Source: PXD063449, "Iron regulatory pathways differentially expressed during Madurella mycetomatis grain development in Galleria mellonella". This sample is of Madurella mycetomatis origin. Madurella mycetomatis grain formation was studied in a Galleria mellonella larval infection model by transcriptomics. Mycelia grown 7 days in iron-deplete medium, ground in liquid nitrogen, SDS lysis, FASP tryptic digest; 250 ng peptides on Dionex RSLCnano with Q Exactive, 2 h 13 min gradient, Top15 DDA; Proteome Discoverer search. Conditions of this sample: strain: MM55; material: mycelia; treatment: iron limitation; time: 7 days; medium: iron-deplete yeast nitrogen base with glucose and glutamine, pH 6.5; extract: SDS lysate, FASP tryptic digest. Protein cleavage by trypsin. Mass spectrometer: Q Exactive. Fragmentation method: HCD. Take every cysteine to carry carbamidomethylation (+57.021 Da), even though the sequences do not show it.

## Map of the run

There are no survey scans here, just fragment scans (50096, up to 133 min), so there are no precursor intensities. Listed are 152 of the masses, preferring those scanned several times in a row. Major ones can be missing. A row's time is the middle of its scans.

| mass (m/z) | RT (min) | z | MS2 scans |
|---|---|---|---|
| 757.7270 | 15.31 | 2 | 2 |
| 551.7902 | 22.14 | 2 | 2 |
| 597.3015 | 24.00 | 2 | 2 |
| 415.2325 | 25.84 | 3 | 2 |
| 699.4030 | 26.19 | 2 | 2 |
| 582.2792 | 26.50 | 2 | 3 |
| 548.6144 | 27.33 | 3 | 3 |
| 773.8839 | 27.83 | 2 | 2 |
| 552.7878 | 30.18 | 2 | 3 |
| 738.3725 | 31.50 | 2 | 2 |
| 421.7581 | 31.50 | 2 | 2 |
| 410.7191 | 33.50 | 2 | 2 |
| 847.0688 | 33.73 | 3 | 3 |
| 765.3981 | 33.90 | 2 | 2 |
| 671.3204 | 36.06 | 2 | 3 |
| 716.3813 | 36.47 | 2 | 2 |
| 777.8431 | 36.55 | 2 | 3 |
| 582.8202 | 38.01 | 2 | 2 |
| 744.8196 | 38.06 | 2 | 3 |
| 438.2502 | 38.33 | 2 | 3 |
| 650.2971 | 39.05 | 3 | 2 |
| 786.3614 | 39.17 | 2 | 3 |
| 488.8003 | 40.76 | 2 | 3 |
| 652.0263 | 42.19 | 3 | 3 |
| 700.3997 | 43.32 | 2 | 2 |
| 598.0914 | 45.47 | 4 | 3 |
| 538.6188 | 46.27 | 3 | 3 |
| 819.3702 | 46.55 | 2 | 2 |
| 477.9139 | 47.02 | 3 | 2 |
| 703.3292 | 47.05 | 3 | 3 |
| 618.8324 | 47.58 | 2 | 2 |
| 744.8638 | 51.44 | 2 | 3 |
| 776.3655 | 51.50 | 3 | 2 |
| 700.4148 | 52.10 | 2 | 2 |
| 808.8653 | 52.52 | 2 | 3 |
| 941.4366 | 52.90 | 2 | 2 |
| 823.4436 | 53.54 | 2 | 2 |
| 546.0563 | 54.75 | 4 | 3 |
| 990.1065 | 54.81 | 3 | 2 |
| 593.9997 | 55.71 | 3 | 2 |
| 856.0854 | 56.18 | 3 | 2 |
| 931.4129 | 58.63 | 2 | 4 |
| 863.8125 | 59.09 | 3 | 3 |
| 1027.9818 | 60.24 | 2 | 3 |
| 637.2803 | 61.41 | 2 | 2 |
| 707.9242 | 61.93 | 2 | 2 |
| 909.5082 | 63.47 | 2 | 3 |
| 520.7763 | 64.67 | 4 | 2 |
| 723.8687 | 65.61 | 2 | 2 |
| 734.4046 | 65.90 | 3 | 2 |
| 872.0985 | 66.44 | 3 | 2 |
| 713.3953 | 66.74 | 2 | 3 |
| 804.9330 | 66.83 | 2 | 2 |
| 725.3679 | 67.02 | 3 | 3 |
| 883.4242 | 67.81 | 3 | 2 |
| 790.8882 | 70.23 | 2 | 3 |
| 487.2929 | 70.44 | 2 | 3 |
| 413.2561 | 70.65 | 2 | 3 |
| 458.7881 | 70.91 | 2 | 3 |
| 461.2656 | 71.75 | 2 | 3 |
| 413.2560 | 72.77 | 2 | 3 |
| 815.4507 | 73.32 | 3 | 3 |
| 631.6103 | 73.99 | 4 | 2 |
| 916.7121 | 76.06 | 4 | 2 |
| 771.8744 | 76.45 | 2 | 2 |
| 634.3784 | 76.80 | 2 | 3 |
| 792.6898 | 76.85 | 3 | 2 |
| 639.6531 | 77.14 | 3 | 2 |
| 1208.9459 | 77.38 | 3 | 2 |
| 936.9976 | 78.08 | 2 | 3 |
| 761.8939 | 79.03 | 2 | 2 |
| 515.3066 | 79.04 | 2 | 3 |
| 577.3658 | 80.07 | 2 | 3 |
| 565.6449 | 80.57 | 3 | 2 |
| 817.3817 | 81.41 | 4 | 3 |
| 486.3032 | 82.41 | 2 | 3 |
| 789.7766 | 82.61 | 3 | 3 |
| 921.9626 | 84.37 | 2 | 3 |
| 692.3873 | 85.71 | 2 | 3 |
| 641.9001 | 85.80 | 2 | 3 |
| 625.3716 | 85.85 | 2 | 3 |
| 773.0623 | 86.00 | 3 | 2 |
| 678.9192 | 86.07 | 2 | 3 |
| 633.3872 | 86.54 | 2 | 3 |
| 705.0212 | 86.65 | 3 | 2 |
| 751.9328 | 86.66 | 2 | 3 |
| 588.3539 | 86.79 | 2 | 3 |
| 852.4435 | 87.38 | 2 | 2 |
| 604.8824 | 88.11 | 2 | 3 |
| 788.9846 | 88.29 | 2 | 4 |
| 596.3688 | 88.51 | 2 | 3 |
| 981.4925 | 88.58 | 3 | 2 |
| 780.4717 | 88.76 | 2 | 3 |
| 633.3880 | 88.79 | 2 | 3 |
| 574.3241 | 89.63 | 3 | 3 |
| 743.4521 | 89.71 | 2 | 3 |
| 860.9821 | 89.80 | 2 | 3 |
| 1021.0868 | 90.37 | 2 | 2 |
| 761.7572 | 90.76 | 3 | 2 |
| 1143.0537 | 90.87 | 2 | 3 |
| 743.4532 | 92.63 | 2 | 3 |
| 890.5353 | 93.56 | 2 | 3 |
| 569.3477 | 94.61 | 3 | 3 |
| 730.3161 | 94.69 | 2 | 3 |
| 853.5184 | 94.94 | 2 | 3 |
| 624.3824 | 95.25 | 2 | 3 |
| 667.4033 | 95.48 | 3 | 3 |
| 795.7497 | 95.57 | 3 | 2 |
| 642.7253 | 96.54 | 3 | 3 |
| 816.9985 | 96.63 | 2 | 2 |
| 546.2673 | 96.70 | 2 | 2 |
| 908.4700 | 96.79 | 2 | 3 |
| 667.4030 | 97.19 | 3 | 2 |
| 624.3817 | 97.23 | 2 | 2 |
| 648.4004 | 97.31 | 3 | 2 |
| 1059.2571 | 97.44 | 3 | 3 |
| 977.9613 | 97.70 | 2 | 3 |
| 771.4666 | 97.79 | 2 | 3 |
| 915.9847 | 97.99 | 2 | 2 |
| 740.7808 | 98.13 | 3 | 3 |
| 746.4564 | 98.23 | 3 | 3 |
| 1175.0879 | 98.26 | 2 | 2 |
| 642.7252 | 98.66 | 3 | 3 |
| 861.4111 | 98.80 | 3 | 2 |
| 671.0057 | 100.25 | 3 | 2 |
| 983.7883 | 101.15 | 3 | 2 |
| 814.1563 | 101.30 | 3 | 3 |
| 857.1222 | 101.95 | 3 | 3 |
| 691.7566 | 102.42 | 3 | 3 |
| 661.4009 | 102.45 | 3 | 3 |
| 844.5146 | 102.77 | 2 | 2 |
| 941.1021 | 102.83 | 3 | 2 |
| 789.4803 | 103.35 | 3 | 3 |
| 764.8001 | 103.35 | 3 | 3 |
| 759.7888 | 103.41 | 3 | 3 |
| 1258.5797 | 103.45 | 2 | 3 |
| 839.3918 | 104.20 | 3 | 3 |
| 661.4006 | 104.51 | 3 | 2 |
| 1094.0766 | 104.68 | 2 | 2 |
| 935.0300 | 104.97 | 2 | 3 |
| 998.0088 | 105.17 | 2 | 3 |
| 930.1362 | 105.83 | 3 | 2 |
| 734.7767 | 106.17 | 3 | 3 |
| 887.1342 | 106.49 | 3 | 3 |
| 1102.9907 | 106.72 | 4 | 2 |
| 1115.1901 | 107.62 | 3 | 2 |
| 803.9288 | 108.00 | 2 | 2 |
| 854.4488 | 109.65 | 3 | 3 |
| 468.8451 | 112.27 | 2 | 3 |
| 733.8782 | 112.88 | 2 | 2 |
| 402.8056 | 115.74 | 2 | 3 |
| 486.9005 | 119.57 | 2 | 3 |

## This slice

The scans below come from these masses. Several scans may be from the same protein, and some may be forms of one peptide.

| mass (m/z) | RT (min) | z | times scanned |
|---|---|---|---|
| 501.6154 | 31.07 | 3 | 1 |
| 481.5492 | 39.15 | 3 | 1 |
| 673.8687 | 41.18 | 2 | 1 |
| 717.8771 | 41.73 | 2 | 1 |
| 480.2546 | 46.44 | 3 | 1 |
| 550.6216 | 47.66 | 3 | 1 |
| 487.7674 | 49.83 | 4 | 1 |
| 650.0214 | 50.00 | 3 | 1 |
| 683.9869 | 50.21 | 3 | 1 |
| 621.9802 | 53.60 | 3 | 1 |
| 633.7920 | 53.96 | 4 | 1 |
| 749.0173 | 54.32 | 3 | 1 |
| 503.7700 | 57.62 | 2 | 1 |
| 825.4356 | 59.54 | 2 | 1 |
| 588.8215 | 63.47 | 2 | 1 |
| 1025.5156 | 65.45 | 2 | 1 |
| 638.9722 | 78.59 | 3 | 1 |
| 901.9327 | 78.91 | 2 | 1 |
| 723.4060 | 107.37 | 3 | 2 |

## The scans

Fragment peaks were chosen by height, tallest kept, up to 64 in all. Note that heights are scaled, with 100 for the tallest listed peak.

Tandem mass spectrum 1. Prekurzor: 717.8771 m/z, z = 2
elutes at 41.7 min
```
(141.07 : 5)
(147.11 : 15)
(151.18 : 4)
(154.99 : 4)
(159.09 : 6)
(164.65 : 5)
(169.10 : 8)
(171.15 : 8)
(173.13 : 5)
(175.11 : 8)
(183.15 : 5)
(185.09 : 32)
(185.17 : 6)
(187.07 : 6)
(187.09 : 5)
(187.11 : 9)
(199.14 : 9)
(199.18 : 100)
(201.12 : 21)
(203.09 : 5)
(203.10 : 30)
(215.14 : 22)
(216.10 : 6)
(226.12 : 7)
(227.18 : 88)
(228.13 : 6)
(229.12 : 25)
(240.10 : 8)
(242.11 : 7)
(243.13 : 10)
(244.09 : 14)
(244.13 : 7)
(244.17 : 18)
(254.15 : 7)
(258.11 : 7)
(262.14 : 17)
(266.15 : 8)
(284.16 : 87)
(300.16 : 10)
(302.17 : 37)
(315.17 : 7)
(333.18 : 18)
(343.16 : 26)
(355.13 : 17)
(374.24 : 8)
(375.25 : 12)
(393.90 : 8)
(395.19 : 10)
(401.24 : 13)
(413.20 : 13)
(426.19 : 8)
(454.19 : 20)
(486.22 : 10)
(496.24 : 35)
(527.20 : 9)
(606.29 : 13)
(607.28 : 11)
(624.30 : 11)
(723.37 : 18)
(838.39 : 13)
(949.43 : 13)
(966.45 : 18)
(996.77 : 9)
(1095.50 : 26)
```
Suggested sequence: ILLEQDVQYADK - 0.99
Source protein: Mannosyltransferase KTR4 (MMYC01_205123, A0A175W5Z3)
Assigned peaks:
ion	m/z
y1	147.11
y2	262.14
y3	333.18
y4	496.24
y5	624.30
y6	723.37
y7	838.39
y8	966.45
y9	1095.50
b2	227.18
y2-H2O	244.13
y3-H2O	315.17
y5-H2O	606.29
y5-NH3	607.28
y8-NH3	949.43
a2	199.18
QDV internal	343.16
LEQD internal	486.22

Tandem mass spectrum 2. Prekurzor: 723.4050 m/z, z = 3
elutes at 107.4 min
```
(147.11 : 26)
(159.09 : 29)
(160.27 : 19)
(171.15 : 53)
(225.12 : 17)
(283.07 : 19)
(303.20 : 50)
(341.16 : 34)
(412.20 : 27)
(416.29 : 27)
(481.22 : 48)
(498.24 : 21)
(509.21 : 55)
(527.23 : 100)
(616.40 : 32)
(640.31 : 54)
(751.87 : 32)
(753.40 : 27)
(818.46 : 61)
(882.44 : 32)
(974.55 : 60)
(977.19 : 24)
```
Suggested sequence: VVPGWADLIELGVSDSLIGVK via the M+1 peak - 0.90
Source protein: Ran GTPase-activating protein 1 (MMYC01_202623, A0A175WAI7)
Assigned peaks:
ion	m/z
y1	147.11
y3	303.20
y4	416.29
y6	616.40
y8	818.46
y10	974.55
a2	171.15
PGW internal	341.16
PGWA internal	412.20
PGWAD internal	527.23
PGWADL internal	640.31
immonium W	159.09

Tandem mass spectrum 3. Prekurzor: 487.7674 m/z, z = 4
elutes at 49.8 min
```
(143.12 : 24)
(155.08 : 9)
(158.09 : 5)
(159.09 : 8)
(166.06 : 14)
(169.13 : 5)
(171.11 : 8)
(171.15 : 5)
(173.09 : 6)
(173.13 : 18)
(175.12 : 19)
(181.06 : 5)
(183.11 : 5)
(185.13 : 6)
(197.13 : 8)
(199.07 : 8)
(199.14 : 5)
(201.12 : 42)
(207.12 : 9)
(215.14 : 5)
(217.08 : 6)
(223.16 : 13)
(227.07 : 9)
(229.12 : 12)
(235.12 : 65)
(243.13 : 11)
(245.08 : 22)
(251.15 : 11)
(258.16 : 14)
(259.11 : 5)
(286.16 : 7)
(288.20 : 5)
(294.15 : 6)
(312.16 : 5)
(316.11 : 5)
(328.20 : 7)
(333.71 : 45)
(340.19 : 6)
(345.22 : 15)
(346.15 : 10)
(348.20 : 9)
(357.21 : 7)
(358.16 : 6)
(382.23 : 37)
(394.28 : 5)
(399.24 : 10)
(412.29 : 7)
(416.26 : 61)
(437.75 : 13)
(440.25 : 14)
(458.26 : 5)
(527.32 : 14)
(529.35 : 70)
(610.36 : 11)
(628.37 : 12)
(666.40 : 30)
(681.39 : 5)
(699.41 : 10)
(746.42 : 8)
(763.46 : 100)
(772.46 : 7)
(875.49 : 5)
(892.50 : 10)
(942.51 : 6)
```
Suggested sequence: GLKLDTAEDLEPHIAGLR - 0.99
Source protein: Ran GTPase-activating protein 1 (MMYC01_202623, A0A175WAI7)
Assigned peaks:
ion	m/z
y1	175.12
y2	288.20
y3	345.22
y4	416.26
y5	529.35
y6	666.40
y6^2	333.71
y7	763.46
y7^2	382.23
y8	892.50
b2	171.11
b4	412.29
b5	527.32
b6	628.37
b7	699.41
y1-NH3	158.09
y3-NH3	328.20
y4-NH3	399.24
y7-NH3	746.42
y8-H2O^2	437.75
b4-H2O	394.28
b6-H2O	610.36
b7-H2O	681.39
a2	143.12
TA-H2O internal	155.08
TA internal	173.09
IA internal	185.13
DT-H2O internal	199.07
LD-CO internal	201.12
PH-CO internal	207.12
LE-CO internal	215.14
DT internal	217.08
HI-CO internal	223.16
ED-H2O internal	227.07
LD internal	229.12
PH internal	235.12
LE internal	243.13
ED internal	245.08
HI internal	251.15
AED internal	316.11
LEP internal	340.19
PHI internal	348.20
KLD internal	357.21
EDL internal	358.16
KLDT internal	458.26

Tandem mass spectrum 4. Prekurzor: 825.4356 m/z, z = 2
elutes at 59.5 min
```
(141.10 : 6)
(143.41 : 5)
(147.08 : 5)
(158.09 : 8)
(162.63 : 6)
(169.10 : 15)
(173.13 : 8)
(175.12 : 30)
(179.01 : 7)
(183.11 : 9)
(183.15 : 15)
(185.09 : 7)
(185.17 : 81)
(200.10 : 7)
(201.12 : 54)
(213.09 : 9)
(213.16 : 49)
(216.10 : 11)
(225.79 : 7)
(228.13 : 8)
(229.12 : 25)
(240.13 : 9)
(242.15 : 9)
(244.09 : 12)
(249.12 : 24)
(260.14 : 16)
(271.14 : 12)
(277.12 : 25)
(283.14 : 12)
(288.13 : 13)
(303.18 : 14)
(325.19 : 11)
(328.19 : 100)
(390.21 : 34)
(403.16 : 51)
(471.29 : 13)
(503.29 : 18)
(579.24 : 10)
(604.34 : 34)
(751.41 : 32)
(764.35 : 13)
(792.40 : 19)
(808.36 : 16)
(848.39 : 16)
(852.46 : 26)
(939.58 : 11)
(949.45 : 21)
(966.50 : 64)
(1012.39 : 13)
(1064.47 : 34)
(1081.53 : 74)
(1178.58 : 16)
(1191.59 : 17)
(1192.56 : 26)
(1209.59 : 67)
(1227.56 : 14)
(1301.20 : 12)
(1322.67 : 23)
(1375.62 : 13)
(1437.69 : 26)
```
Suggested sequence: VLDLQDNTFTLSGAR - 0.90
Source protein: Ran GTPase-activating protein 1 (MMYC01_202623, A0A175WAI7)
Assigned peaks:
ion	m/z
y1	175.12
y3	303.18
y4	390.21
y5	503.29
y6	604.34
y7	751.41
y8	852.46
y9	966.50
y10	1081.53
y11	1209.59
y12	1322.67
y13	1437.69
b2	213.16
b3	328.19
y1-NH3	158.09
y11-NH3	1192.56
a2	185.17
LS-CO internal	173.13
LS-H2O internal	183.11
LS internal	201.12
NT internal	216.10
LD internal	229.12
LQ internal	242.15
QD internal	244.09
TF internal	249.12

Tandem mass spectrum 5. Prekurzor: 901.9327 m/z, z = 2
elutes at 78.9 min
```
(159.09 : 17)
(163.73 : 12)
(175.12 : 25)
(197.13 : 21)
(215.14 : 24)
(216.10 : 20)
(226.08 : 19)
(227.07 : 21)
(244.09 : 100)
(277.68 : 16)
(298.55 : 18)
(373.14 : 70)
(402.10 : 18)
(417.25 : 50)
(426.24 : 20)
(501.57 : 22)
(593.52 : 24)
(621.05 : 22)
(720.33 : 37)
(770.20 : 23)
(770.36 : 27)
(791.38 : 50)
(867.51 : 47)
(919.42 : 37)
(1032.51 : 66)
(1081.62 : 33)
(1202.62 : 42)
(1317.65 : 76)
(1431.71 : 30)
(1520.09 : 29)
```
Suggested sequence: NEELN[+0.9840]GILQAMGDLER - 0.90
Source protein: Mannosyltransferase KTR4 (MMYC01_205123, A0A175W5Z3)
Assigned peaks:
ion	m/z
y1	175.12
y3	417.25
y6	720.33
y7	791.38
y9	1032.51
y11	1202.62
y12	1317.65
b2	244.09
b3	373.14
b2-H2O	226.08
b2-NH3	227.07
a2	216.10

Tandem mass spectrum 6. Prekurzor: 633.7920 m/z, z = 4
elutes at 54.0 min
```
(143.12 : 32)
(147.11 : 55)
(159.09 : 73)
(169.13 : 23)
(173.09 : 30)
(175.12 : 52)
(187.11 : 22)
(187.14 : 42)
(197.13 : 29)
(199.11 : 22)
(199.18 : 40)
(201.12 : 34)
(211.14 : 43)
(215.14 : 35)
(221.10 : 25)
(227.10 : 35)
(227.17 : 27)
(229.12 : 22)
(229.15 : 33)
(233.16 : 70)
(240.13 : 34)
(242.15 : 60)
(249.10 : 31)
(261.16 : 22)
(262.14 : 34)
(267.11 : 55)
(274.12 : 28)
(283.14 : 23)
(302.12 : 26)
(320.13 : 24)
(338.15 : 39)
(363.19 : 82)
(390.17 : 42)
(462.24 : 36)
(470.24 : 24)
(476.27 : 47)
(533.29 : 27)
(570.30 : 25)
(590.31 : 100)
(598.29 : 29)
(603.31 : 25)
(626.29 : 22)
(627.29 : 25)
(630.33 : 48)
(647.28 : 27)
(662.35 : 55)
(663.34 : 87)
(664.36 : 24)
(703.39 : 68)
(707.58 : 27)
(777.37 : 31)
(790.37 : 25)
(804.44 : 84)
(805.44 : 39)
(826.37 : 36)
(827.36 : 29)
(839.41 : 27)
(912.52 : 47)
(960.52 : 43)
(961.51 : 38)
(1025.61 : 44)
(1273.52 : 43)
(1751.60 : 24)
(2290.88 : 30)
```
Suggested sequence: FLAEHPEYVHESNAMDWLTDK - 0.90
Source protein: Mannosyltransferase KTR4 (MMYC01_205123, A0A175W5Z3)
Assigned peaks:
ion	m/z
y1	147.11
y2	262.14
y3	363.19
y4	476.27
y5	662.35
y6	777.37
b2	261.16
b5	598.29
y3-H2O^2	173.09
a2	233.16
a5	570.30
AEH-H2O internal	320.13
AEH internal	338.15
PEY internal	390.17
PEYVH internal	626.29
immonium W	159.09

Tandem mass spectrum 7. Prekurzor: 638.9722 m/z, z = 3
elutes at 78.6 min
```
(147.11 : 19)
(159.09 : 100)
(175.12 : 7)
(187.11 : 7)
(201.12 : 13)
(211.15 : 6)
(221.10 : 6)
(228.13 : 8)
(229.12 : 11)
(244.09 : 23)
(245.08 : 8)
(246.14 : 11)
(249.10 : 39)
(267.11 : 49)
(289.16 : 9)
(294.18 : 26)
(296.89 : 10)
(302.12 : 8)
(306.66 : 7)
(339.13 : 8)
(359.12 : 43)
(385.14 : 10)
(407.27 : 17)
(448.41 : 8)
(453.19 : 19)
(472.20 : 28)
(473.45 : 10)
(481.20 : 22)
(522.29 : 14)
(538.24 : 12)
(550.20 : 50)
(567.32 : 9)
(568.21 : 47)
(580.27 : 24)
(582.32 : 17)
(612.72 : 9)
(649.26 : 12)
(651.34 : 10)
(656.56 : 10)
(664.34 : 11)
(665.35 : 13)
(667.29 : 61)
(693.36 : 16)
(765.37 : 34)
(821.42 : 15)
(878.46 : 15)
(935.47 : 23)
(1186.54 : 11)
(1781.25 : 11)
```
Suggested sequence: EHWDVPSWINEDLFK - 0.99
Source protein: Mannosyltransferase KTR4 (MMYC01_205123, A0A175W5Z3)
Assigned peaks:
ion	m/z
y1	147.11
y2	294.18
y3	407.27
y4	522.29
y5	651.34
y6	765.37
y7	878.46
b2	267.11
b3	453.19
b4	568.21
b5	667.29
y11-H2O^2	665.35
b2-H2O	249.10
b4-H2O	550.20
DL-CO internal	201.12
IN internal	228.13
DL internal	229.12
NE internal	244.09
ED internal	245.08
WD internal	302.12
NED internal	359.12
INED internal	472.20
HWDV internal	538.24
immonium W	159.09

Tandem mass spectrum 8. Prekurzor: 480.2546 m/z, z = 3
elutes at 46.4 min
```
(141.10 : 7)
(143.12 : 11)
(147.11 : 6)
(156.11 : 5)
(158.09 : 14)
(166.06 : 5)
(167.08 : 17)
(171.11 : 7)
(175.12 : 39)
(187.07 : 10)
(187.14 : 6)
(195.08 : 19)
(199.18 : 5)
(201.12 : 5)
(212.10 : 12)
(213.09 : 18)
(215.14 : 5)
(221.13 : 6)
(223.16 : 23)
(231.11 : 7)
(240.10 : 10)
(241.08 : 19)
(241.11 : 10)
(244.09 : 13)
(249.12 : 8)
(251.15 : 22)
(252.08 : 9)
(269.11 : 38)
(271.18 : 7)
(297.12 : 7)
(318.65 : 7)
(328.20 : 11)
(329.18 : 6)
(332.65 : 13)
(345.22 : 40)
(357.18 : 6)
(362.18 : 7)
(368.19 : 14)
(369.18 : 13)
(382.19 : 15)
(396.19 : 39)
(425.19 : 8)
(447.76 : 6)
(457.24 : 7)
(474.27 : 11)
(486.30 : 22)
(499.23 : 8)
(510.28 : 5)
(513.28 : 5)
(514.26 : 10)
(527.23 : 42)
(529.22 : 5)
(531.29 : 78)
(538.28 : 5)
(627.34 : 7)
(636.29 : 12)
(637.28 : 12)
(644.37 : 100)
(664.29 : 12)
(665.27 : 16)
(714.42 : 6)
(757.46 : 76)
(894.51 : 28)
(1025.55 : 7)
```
Suggested sequence: QEGVMHLLGEGLR - 0.99
Source protein: Ran GTPase-activating protein 1 (MMYC01_202623, A0A175WAI7)
Assigned peaks:
ion	m/z
y1	175.12
y3	345.22
y4	474.27
y5	531.29
y6	644.37
y7	757.46
y8	894.51
y8^2	447.76
y9	1025.55
y9^2	513.28
y1-NH3	158.09
y2-NH3	271.18
y3-NH3	328.20
y4-NH3	457.24
y5-NH3	514.26
y6-NH3	627.34
b2-H2O	240.10
b2-NH3	241.08
b3-H2O	297.12
b4-H2O	396.19
b5-H2O	527.23
b6-H2O	664.29
b6-NH3	665.27
b6-H2O^2	332.65
LG-CO internal	143.12
LG internal	171.11
EG internal	187.07
HL-CO internal	223.16
MH-CO internal	241.11
GEG internal	244.09
HL internal	251.15
MH internal	269.11
LGEG internal	357.18
MHL internal	382.19
GVMH internal	425.19

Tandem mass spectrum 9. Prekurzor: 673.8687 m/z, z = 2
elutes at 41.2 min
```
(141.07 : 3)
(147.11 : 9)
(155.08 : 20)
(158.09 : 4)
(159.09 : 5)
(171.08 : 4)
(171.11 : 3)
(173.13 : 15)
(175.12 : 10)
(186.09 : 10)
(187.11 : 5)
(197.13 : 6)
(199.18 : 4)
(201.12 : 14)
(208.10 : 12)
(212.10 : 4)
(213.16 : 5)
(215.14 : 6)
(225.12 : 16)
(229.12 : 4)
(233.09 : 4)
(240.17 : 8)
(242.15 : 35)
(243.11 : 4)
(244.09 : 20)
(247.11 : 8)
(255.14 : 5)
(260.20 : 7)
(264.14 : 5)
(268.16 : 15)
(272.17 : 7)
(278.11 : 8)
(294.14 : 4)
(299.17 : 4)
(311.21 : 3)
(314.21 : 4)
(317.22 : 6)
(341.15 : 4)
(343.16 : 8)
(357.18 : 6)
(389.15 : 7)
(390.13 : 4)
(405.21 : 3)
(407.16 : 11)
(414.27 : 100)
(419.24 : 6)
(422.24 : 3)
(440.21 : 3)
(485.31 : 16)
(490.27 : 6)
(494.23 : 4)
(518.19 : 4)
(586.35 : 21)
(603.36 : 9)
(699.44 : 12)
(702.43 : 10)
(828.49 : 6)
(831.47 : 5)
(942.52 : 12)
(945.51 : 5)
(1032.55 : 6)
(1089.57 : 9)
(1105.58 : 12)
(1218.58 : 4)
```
Suggested sequence: LQYNEITAPGIK - 0.99
Source protein: Ran GTPase-activating protein 1 (MMYC01_202623, A0A175WAI7)
Assigned peaks:
ion	m/z
y1	147.11
y2	260.20
y3	317.22
y4	414.27
y5	485.31
y6	586.35
y7	699.44
y8	828.49
y9	942.52
y10	1105.58
b2	242.15
b3	405.21
b2-NH3	225.12
PG internal	155.08
GI internal	171.11
IT-H2O internal	197.13
IT internal	215.14
NE internal	244.09
PGI internal	268.16
YN internal	278.11
NEI internal	357.18
YNE-H2O internal	389.15
YNE internal	407.16

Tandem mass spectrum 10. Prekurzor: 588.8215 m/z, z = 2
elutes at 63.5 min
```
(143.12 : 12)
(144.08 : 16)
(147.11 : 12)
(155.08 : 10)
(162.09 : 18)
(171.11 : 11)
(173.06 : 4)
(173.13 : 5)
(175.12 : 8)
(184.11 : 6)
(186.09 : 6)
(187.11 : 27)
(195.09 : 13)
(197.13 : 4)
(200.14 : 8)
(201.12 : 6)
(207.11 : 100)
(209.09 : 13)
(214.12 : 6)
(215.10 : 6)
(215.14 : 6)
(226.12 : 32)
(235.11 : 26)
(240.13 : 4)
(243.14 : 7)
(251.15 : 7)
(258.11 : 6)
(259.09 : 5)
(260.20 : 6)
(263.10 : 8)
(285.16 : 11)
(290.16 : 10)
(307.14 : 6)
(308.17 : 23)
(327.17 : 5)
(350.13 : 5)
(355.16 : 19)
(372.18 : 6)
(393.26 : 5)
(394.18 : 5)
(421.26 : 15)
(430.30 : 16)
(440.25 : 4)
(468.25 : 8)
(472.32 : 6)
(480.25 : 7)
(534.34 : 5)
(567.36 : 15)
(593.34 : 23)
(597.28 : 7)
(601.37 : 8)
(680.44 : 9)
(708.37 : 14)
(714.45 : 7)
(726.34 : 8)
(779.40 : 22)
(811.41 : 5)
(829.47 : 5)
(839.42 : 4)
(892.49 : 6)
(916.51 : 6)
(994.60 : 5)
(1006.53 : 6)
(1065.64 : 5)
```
Suggested sequence: VANLADIFTGR - 0.99
Source protein: Ran GTPase-activating protein 1 (MMYC01_202623, A0A175WAI7)
Assigned peaks:
ion	m/z
y1	175.12
y4	480.25
y5	593.34
y6	708.37
y7	779.40
y8	892.49
y9	1006.53
b2	171.11
b3	285.16
a2	143.12
Further peaks fit a co-eluting peptide: SFDVNKPGAEIEELKGGVAGGSILHGLLK, charge 5, m/z 587.92; its peaks: y1 147.11, b2 235.11, y2 260.20, b3 350.13, y4 430.30, y5 567.36, y6 680.44, y10 994.60, y11 1065.64

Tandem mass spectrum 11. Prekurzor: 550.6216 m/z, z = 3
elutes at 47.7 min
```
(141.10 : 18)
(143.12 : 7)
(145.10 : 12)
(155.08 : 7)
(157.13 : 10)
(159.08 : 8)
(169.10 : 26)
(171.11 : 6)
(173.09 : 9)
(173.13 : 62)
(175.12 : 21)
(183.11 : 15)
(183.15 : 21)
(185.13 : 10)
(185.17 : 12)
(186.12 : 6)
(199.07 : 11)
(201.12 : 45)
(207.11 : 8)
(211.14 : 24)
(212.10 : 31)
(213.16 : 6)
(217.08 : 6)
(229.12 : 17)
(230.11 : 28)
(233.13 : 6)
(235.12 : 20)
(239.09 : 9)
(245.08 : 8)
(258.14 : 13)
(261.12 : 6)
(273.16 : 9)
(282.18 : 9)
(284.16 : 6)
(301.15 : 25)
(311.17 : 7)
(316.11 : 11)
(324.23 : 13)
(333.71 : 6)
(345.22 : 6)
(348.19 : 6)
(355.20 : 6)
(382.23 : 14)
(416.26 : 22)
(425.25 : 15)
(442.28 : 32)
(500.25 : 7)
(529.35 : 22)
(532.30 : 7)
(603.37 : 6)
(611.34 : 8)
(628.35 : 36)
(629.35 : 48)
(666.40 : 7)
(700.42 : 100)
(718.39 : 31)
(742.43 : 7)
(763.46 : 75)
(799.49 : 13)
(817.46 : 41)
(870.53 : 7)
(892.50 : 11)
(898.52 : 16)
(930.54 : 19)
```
Against scan 3, the neutral mass is about 298.20 Da lighter. Shared peaks include scan 3's y3, y4, y5, y6, y6^2, y7, y7^2 and y8. Shifted by that mass: scan 3's b5 to 229.12 (b2 here).
Suggested sequence: LDTAEDLEPHIAGLR - 0.99
Source protein: Ran GTPase-activating protein 1 (MMYC01_202623, A0A175WAI7)
Assigned peaks:
ion	m/z
y1	175.12
y3	345.22
y4	416.26
y5	529.35
y6	666.40
y6^2	333.71
y7	763.46
y7^2	382.23
y8	892.50
b2	229.12
a2	201.12
AED internal	316.11

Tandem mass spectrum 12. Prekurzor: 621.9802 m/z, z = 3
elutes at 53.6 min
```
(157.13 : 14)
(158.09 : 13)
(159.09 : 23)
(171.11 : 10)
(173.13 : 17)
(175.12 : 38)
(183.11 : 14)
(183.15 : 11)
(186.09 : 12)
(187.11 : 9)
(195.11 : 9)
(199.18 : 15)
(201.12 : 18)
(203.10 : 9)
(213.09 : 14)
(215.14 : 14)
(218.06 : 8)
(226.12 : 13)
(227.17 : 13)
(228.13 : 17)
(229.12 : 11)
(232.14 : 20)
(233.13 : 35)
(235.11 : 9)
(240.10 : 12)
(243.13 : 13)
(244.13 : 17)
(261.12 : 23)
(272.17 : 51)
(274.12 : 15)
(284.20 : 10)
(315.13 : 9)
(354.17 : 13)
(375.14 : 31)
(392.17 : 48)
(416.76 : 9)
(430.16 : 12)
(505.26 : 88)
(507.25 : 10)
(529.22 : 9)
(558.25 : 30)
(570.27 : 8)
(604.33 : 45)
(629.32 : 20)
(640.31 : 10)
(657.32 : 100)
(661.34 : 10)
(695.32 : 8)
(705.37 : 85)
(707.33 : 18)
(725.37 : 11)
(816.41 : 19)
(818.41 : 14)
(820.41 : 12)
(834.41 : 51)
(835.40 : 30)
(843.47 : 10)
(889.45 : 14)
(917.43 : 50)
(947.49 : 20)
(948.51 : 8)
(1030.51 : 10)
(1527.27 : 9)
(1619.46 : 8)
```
Suggested sequence: KDGQEVPYLETVICGR - 0.99
Source protein: Ran GTPase-activating protein 1 (MMYC01_202623, A0A175WAI7)
Assigned peaks:
ion	m/z
y1	175.12
y2	232.14
y3	392.17
y4	505.26
y5	604.33
y6	705.37
y7	834.41
y8	947.49
b2	244.13
b5	558.25
b6	657.32
b8	917.43
b9	1030.51
y1-NH3	158.09
y3-NH3	375.14
y7-H2O	816.41
b2-H2O	226.12
b9-NH3^2	507.25
a6	629.32
TV-CO internal	173.13
TV-H2O internal	183.11
GQ internal	186.09
TV internal	201.12
LE-CO internal	215.14
CG internal	218.06
EV internal	229.12
PY-CO internal	233.13
LE internal	243.13
PY internal	261.12
IC internal	274.12
GQE internal	315.13
DGQE internal	430.16

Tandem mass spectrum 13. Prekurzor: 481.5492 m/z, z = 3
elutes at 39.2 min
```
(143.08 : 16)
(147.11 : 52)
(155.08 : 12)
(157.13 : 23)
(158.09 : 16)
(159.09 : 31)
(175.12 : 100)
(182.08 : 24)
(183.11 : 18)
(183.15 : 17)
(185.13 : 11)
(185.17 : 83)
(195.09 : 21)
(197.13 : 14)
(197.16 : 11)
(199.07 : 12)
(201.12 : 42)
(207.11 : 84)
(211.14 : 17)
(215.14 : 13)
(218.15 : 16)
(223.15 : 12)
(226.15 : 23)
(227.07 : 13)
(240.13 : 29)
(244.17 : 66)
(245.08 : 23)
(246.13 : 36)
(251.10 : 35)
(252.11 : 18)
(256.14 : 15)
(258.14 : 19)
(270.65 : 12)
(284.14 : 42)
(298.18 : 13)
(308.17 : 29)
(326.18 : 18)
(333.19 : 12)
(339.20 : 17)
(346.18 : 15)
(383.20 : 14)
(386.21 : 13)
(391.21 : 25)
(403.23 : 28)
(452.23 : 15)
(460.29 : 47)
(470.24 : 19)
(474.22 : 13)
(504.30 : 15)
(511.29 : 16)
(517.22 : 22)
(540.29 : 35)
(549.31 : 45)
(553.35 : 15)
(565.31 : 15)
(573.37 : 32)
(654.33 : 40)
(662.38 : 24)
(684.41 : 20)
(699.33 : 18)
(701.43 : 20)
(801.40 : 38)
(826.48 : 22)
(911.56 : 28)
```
Suggested sequence: AYEDYFNHLDR - 0.99
Source protein: Mannosyltransferase KTR4 (MMYC01_205123, A0A175W5Z3)
Assigned peaks:
ion	m/z
y1	175.12
y3	403.23
y4	540.29
y4^2	270.65
y5	654.33
y6	801.40
y1-NH3	158.09
y7-NH3^2	474.22
a2	207.11

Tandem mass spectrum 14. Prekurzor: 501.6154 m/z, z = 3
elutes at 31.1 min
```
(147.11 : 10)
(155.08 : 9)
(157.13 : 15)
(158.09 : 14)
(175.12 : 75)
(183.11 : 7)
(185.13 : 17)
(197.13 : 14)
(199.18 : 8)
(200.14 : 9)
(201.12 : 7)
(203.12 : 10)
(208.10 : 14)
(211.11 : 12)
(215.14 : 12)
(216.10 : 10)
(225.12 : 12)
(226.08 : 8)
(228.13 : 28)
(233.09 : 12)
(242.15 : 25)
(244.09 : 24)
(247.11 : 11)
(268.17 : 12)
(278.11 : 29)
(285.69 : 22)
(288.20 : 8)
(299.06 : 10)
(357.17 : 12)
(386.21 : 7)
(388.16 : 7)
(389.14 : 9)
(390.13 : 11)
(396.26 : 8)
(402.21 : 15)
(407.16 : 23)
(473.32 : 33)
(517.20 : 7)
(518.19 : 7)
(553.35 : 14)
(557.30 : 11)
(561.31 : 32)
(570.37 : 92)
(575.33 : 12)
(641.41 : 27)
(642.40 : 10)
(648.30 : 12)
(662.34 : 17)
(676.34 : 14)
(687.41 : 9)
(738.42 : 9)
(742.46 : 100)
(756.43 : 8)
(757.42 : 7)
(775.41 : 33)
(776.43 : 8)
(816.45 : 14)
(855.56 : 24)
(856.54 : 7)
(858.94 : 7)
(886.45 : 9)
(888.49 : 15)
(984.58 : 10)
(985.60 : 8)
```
Compared with scan 9, this peptide measures about 156.10 Da heavier. Recurring here: that scan's b2. Shifted by that mass: that scan's y3 to 473.32 (y4 here), y4 to 570.37 (y5 here), y5 to 641.41 (y6 here), y6 to 742.46 (y7 here), y8 to 984.58 (y9 here).
Suggested sequence: LQYNEITAPGIKR - 0.99
Source protein: Ran GTPase-activating protein 1 (MMYC01_202623, A0A175WAI7)
Assigned peaks:
ion	m/z
y1	175.12
y4	473.32
y5	570.37
y5^2	285.69
y6	641.41
y7	742.46
y9	984.58
b2	242.15
b5	648.30
y1-NH3	158.09
y3-NH3^2	200.14
y5-NH3	553.35
b2-NH3	225.12
PG internal	155.08
IT-H2O internal	197.13
IT internal	215.14
NE-CO internal	216.10
NE-H2O internal	226.08
NE internal	244.09
PGI internal	268.17
YN internal	278.11
NEI internal	357.17
YNE-H2O internal	389.14
PGIK internal	396.26
YNE internal	407.16

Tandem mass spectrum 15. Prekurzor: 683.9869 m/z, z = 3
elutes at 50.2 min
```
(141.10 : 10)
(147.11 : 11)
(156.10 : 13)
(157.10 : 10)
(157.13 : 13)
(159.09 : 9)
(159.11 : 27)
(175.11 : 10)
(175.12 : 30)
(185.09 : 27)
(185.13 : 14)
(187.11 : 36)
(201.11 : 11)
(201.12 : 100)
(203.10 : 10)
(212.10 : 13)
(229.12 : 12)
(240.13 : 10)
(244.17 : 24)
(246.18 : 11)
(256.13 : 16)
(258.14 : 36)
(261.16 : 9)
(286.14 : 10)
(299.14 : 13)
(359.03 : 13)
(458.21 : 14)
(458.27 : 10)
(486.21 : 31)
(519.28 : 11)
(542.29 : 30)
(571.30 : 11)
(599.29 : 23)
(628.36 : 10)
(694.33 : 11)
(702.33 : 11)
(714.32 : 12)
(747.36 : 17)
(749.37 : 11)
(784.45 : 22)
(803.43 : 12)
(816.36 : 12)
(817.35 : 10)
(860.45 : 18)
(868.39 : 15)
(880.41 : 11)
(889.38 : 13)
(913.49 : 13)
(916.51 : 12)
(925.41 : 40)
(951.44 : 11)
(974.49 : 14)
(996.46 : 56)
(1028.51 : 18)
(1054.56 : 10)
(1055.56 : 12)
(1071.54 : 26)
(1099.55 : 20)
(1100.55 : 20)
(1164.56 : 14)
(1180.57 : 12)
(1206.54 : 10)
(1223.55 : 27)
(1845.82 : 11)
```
Suggested sequence: DIGYQHIPYFNCPNSPK - 0.99
Source protein: Mannosyltransferase KTR4 (MMYC01_205123, A0A175W5Z3)
Assigned peaks:
ion	m/z
y1	147.11
y2	244.17
y5	542.29
y6	702.33
y7	816.36
y10	1223.55
b2	229.12
b3	286.14
b6	714.32
y3-H2O^2	157.10
a2	201.12
a3	258.14
PNS internal	299.14
GYQH internal	486.21

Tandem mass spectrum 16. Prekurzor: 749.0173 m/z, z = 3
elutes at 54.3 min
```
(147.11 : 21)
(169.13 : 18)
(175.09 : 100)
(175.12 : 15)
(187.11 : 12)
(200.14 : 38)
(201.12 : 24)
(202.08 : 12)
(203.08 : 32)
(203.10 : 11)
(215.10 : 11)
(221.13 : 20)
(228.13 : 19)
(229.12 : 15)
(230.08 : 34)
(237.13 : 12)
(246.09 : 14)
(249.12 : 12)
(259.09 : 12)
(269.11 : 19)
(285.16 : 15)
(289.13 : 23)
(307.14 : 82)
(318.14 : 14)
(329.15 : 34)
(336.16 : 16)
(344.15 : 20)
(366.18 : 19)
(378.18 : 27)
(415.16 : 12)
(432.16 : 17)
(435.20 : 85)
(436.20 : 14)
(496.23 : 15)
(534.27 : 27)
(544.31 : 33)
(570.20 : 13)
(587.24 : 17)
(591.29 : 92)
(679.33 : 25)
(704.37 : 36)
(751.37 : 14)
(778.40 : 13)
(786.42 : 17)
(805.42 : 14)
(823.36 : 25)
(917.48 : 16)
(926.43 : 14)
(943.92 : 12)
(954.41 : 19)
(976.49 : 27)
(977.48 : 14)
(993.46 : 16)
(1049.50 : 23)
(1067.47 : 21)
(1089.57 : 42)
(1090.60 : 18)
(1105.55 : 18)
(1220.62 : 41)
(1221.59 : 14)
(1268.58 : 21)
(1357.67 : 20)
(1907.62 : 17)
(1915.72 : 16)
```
Suggested sequence: AMNDVEEVHMLGNTLGVGACK - 0.99
Source protein: Ran GTPase-activating protein 1 (MMYC01_202623, A0A175WAI7)
Assigned peaks:
ion	m/z
y1	147.11
y2	307.14
y3	378.18
y4	435.20
y5	534.27
y6	591.29
y7	704.37
y8	805.42
y10	976.49
y11	1089.57
y12	1220.62
y13	1357.67
y13^2	679.33
b2	203.08
b4	432.16
a2	175.09
a3	289.13
DV-CO internal	187.11
VE-CO internal	201.12
ND-CO internal	202.08
DV internal	215.10
VGA internal	228.13
VE internal	229.12
ND internal	230.08
VH internal	237.13
MN internal	246.09
EE internal	259.09
HM internal	269.11
LGN internal	285.16
NDV internal	329.15
DVE internal	344.15

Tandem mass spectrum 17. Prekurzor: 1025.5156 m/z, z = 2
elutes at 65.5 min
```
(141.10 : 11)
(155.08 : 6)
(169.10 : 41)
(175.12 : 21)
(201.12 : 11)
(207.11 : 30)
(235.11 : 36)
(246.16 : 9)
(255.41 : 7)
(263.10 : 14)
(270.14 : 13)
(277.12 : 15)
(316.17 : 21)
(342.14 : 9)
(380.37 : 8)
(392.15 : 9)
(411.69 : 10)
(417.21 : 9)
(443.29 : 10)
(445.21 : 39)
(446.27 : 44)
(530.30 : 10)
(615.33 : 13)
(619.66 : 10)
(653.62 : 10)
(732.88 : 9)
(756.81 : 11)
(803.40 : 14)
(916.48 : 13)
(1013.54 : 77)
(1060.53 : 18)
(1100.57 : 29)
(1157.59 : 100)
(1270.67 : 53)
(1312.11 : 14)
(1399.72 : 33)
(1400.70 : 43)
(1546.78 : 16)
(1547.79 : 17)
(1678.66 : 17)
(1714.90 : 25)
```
Suggested sequence: SFTPAFELGSPIQNDTVAR - 0.99
Source protein: Dehydrogenase FUB6 (MMYC01_203768, A0A175W8T4)
Assigned peaks:
ion	m/z
y1	175.12
y2	246.16
y4	446.27
y7	803.40
y8	916.48
y9	1013.54
y10	1100.57
y11	1157.59
y12	1270.67
y13	1399.72
y14	1546.78
b2	235.11
a2	207.11
PA-CO internal	141.10
PA internal	169.10
TV internal	201.12
TPA internal	270.14
FE internal	277.12
PAF internal	316.17
FTPA internal	417.21
PAFE internal	445.21
y14 M+1	1547.79

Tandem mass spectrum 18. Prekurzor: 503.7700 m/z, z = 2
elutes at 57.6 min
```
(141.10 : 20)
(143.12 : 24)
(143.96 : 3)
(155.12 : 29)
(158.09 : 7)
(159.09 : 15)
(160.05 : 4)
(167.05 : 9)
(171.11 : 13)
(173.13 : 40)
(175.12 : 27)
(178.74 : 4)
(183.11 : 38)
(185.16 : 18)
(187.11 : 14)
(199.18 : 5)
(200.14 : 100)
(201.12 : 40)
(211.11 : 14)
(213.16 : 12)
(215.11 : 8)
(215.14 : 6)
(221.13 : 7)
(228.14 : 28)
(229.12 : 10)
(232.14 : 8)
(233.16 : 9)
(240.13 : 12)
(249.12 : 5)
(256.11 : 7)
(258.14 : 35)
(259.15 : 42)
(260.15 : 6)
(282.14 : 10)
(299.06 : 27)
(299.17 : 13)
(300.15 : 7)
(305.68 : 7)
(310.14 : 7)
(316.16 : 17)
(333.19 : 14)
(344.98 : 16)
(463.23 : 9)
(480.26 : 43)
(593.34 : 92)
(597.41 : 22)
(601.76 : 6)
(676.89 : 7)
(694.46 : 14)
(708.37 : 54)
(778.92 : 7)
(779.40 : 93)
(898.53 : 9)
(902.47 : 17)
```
Compared with scan 10, the neutral mass is about 170.10 Da lighter. The peaks in common include that scan's y1, y4, y5, y6 and y7.
Suggested sequence: NLADIFTGR - 0.99
Source protein: Ran GTPase-activating protein 1 (MMYC01_202623, A0A175WAI7)
Assigned peaks:
ion	m/z
y1	175.12
y2	232.14
y3	333.19
y4	480.26
y5	593.34
y6	708.37
y7	779.40
b2	228.14
b3	299.17
y1-NH3	158.09
y2-NH3	215.11
y3-NH3	316.16
y4-NH3	463.23
b2-NH3	211.11
b3-NH3	282.14
a2	200.14
DI-CO internal	201.12
FT-CO internal	221.13
DI internal	229.12
FT internal	249.12
LAD internal	300.15

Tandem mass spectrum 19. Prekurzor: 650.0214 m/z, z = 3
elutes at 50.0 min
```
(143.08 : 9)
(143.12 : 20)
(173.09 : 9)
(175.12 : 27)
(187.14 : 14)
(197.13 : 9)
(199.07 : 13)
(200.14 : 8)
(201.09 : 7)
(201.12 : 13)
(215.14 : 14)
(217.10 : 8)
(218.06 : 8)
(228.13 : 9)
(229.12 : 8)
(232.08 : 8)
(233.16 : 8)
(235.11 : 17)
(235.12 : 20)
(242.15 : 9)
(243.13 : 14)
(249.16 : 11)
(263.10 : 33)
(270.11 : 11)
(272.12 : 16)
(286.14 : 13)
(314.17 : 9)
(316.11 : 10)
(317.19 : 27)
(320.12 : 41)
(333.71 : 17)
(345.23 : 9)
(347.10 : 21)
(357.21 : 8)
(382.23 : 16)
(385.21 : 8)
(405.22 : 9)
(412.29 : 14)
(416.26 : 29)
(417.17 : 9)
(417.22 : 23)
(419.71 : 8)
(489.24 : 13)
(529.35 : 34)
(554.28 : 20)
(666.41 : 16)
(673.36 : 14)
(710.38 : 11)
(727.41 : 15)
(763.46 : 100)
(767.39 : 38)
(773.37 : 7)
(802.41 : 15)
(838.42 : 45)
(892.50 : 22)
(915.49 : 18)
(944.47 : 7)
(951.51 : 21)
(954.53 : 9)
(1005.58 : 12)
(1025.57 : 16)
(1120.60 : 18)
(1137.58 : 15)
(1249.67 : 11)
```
Same neutral mass as scan 3, in a different charge state and at about the same time. Shared peaks include that scan's y3, y4, y5, y6, y6^2, y7, y7^2 and y8.
Suggested sequence: GLKLDTAEDLEPHIAGLR - 0.99
Source protein: Ran GTPase-activating protein 1 (MMYC01_202623, A0A175WAI7)
Assigned peaks:
ion	m/z
y1	175.12
y3	345.23
y4	416.26
y5	529.35
y6	666.41
y6^2	333.71
y7	763.46
y7^2	382.23
y8	892.50
y9	1005.58
y10	1120.60
y11	1249.67
b4	412.29
a2	143.12
IAG internal	242.15
AED internal	316.11
KLD internal	357.21
DTAE internal	417.17

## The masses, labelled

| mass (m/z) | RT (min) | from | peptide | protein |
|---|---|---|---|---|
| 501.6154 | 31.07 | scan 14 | LQYNEITAPGIKR | Ran GTPase-activating protein 1 (A0A175WAI7) |
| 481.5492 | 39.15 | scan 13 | AYEDYFNHLDR | Mannosyltransferase KTR4 (A0A175W5Z3) |
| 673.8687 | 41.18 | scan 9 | LQYNEITAPGIK | Ran GTPase-activating protein 1 (A0A175WAI7) |
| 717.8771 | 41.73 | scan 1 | ILLEQDVQYADK | Mannosyltransferase KTR4 (A0A175W5Z3) |
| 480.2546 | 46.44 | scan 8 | QEGVMHLLGEGLR | Ran GTPase-activating protein 1 (A0A175WAI7) |
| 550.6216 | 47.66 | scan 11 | LDTAEDLEPHIAGLR | Ran GTPase-activating protein 1 (A0A175WAI7) |
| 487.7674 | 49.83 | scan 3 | GLKLDTAEDLEPHIAGLR | Ran GTPase-activating protein 1 (A0A175WAI7) |
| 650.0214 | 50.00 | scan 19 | GLKLDTAEDLEPHIAGLR | Ran GTPase-activating protein 1 (A0A175WAI7) |
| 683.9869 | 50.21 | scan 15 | DIGYQHIPYFNCPNSPK | Mannosyltransferase KTR4 (A0A175W5Z3) |
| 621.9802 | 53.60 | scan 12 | KDGQEVPYLETVICGR | Ran GTPase-activating protein 1 (A0A175WAI7) |
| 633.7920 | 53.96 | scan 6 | FLAEHPEYVHESNAMDWLTDK | Mannosyltransferase KTR4 (A0A175W5Z3) |
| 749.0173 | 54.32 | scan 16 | AMNDVEEVHMLGNTLGVGACK | Ran GTPase-activating protein 1 (A0A175WAI7) |
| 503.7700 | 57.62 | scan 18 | NLADIFTGR | Ran GTPase-activating protein 1 (A0A175WAI7) |
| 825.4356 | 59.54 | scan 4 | VLDLQDNTFTLSGAR | Ran GTPase-activating protein 1 (A0A175WAI7) |
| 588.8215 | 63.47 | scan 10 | VANLADIFTGR | Ran GTPase-activating protein 1 (A0A175WAI7) |
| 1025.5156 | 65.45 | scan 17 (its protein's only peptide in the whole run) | SFTPAFELGSPIQNDTVAR | Dehydrogenase FUB6 (A0A175W8T4) (rests on one peptide) |
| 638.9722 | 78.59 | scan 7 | EHWDVPSWINEDLFK | Mannosyltransferase KTR4 (A0A175W5Z3) |
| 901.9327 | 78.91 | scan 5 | NEELN[+0.9840]GILQAMGDLER | Mannosyltransferase KTR4 (A0A175W5Z3) |
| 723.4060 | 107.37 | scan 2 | VVPGWADLIELGVSDSLIGVK via the M+1 peak | Ran GTPase-activating protein 1 (A0A175WAI7) |

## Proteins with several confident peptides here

- Scans 1, 5, 6, 7, 13 and 15: 6 peptides of Mannosyltransferase KTR4 (MMYC01_205123, A0A175W5Z3). These scans cover residues 82-97, 139-153, 158-169, 246-266, 300-310 and 343-359 of its 391 residues.
- Scans 2, 3, 4, 8, 9, 10, 11, 12, 14, 16, 18 and 19: 11 peptides of Ran GTPase-activating protein 1 (MMYC01_202623, A0A175WAI7). These scans cover residues 14-52, 66-76, 160-175, 208-220, 227-241, 246-266 and 288-300 of its 429 residues.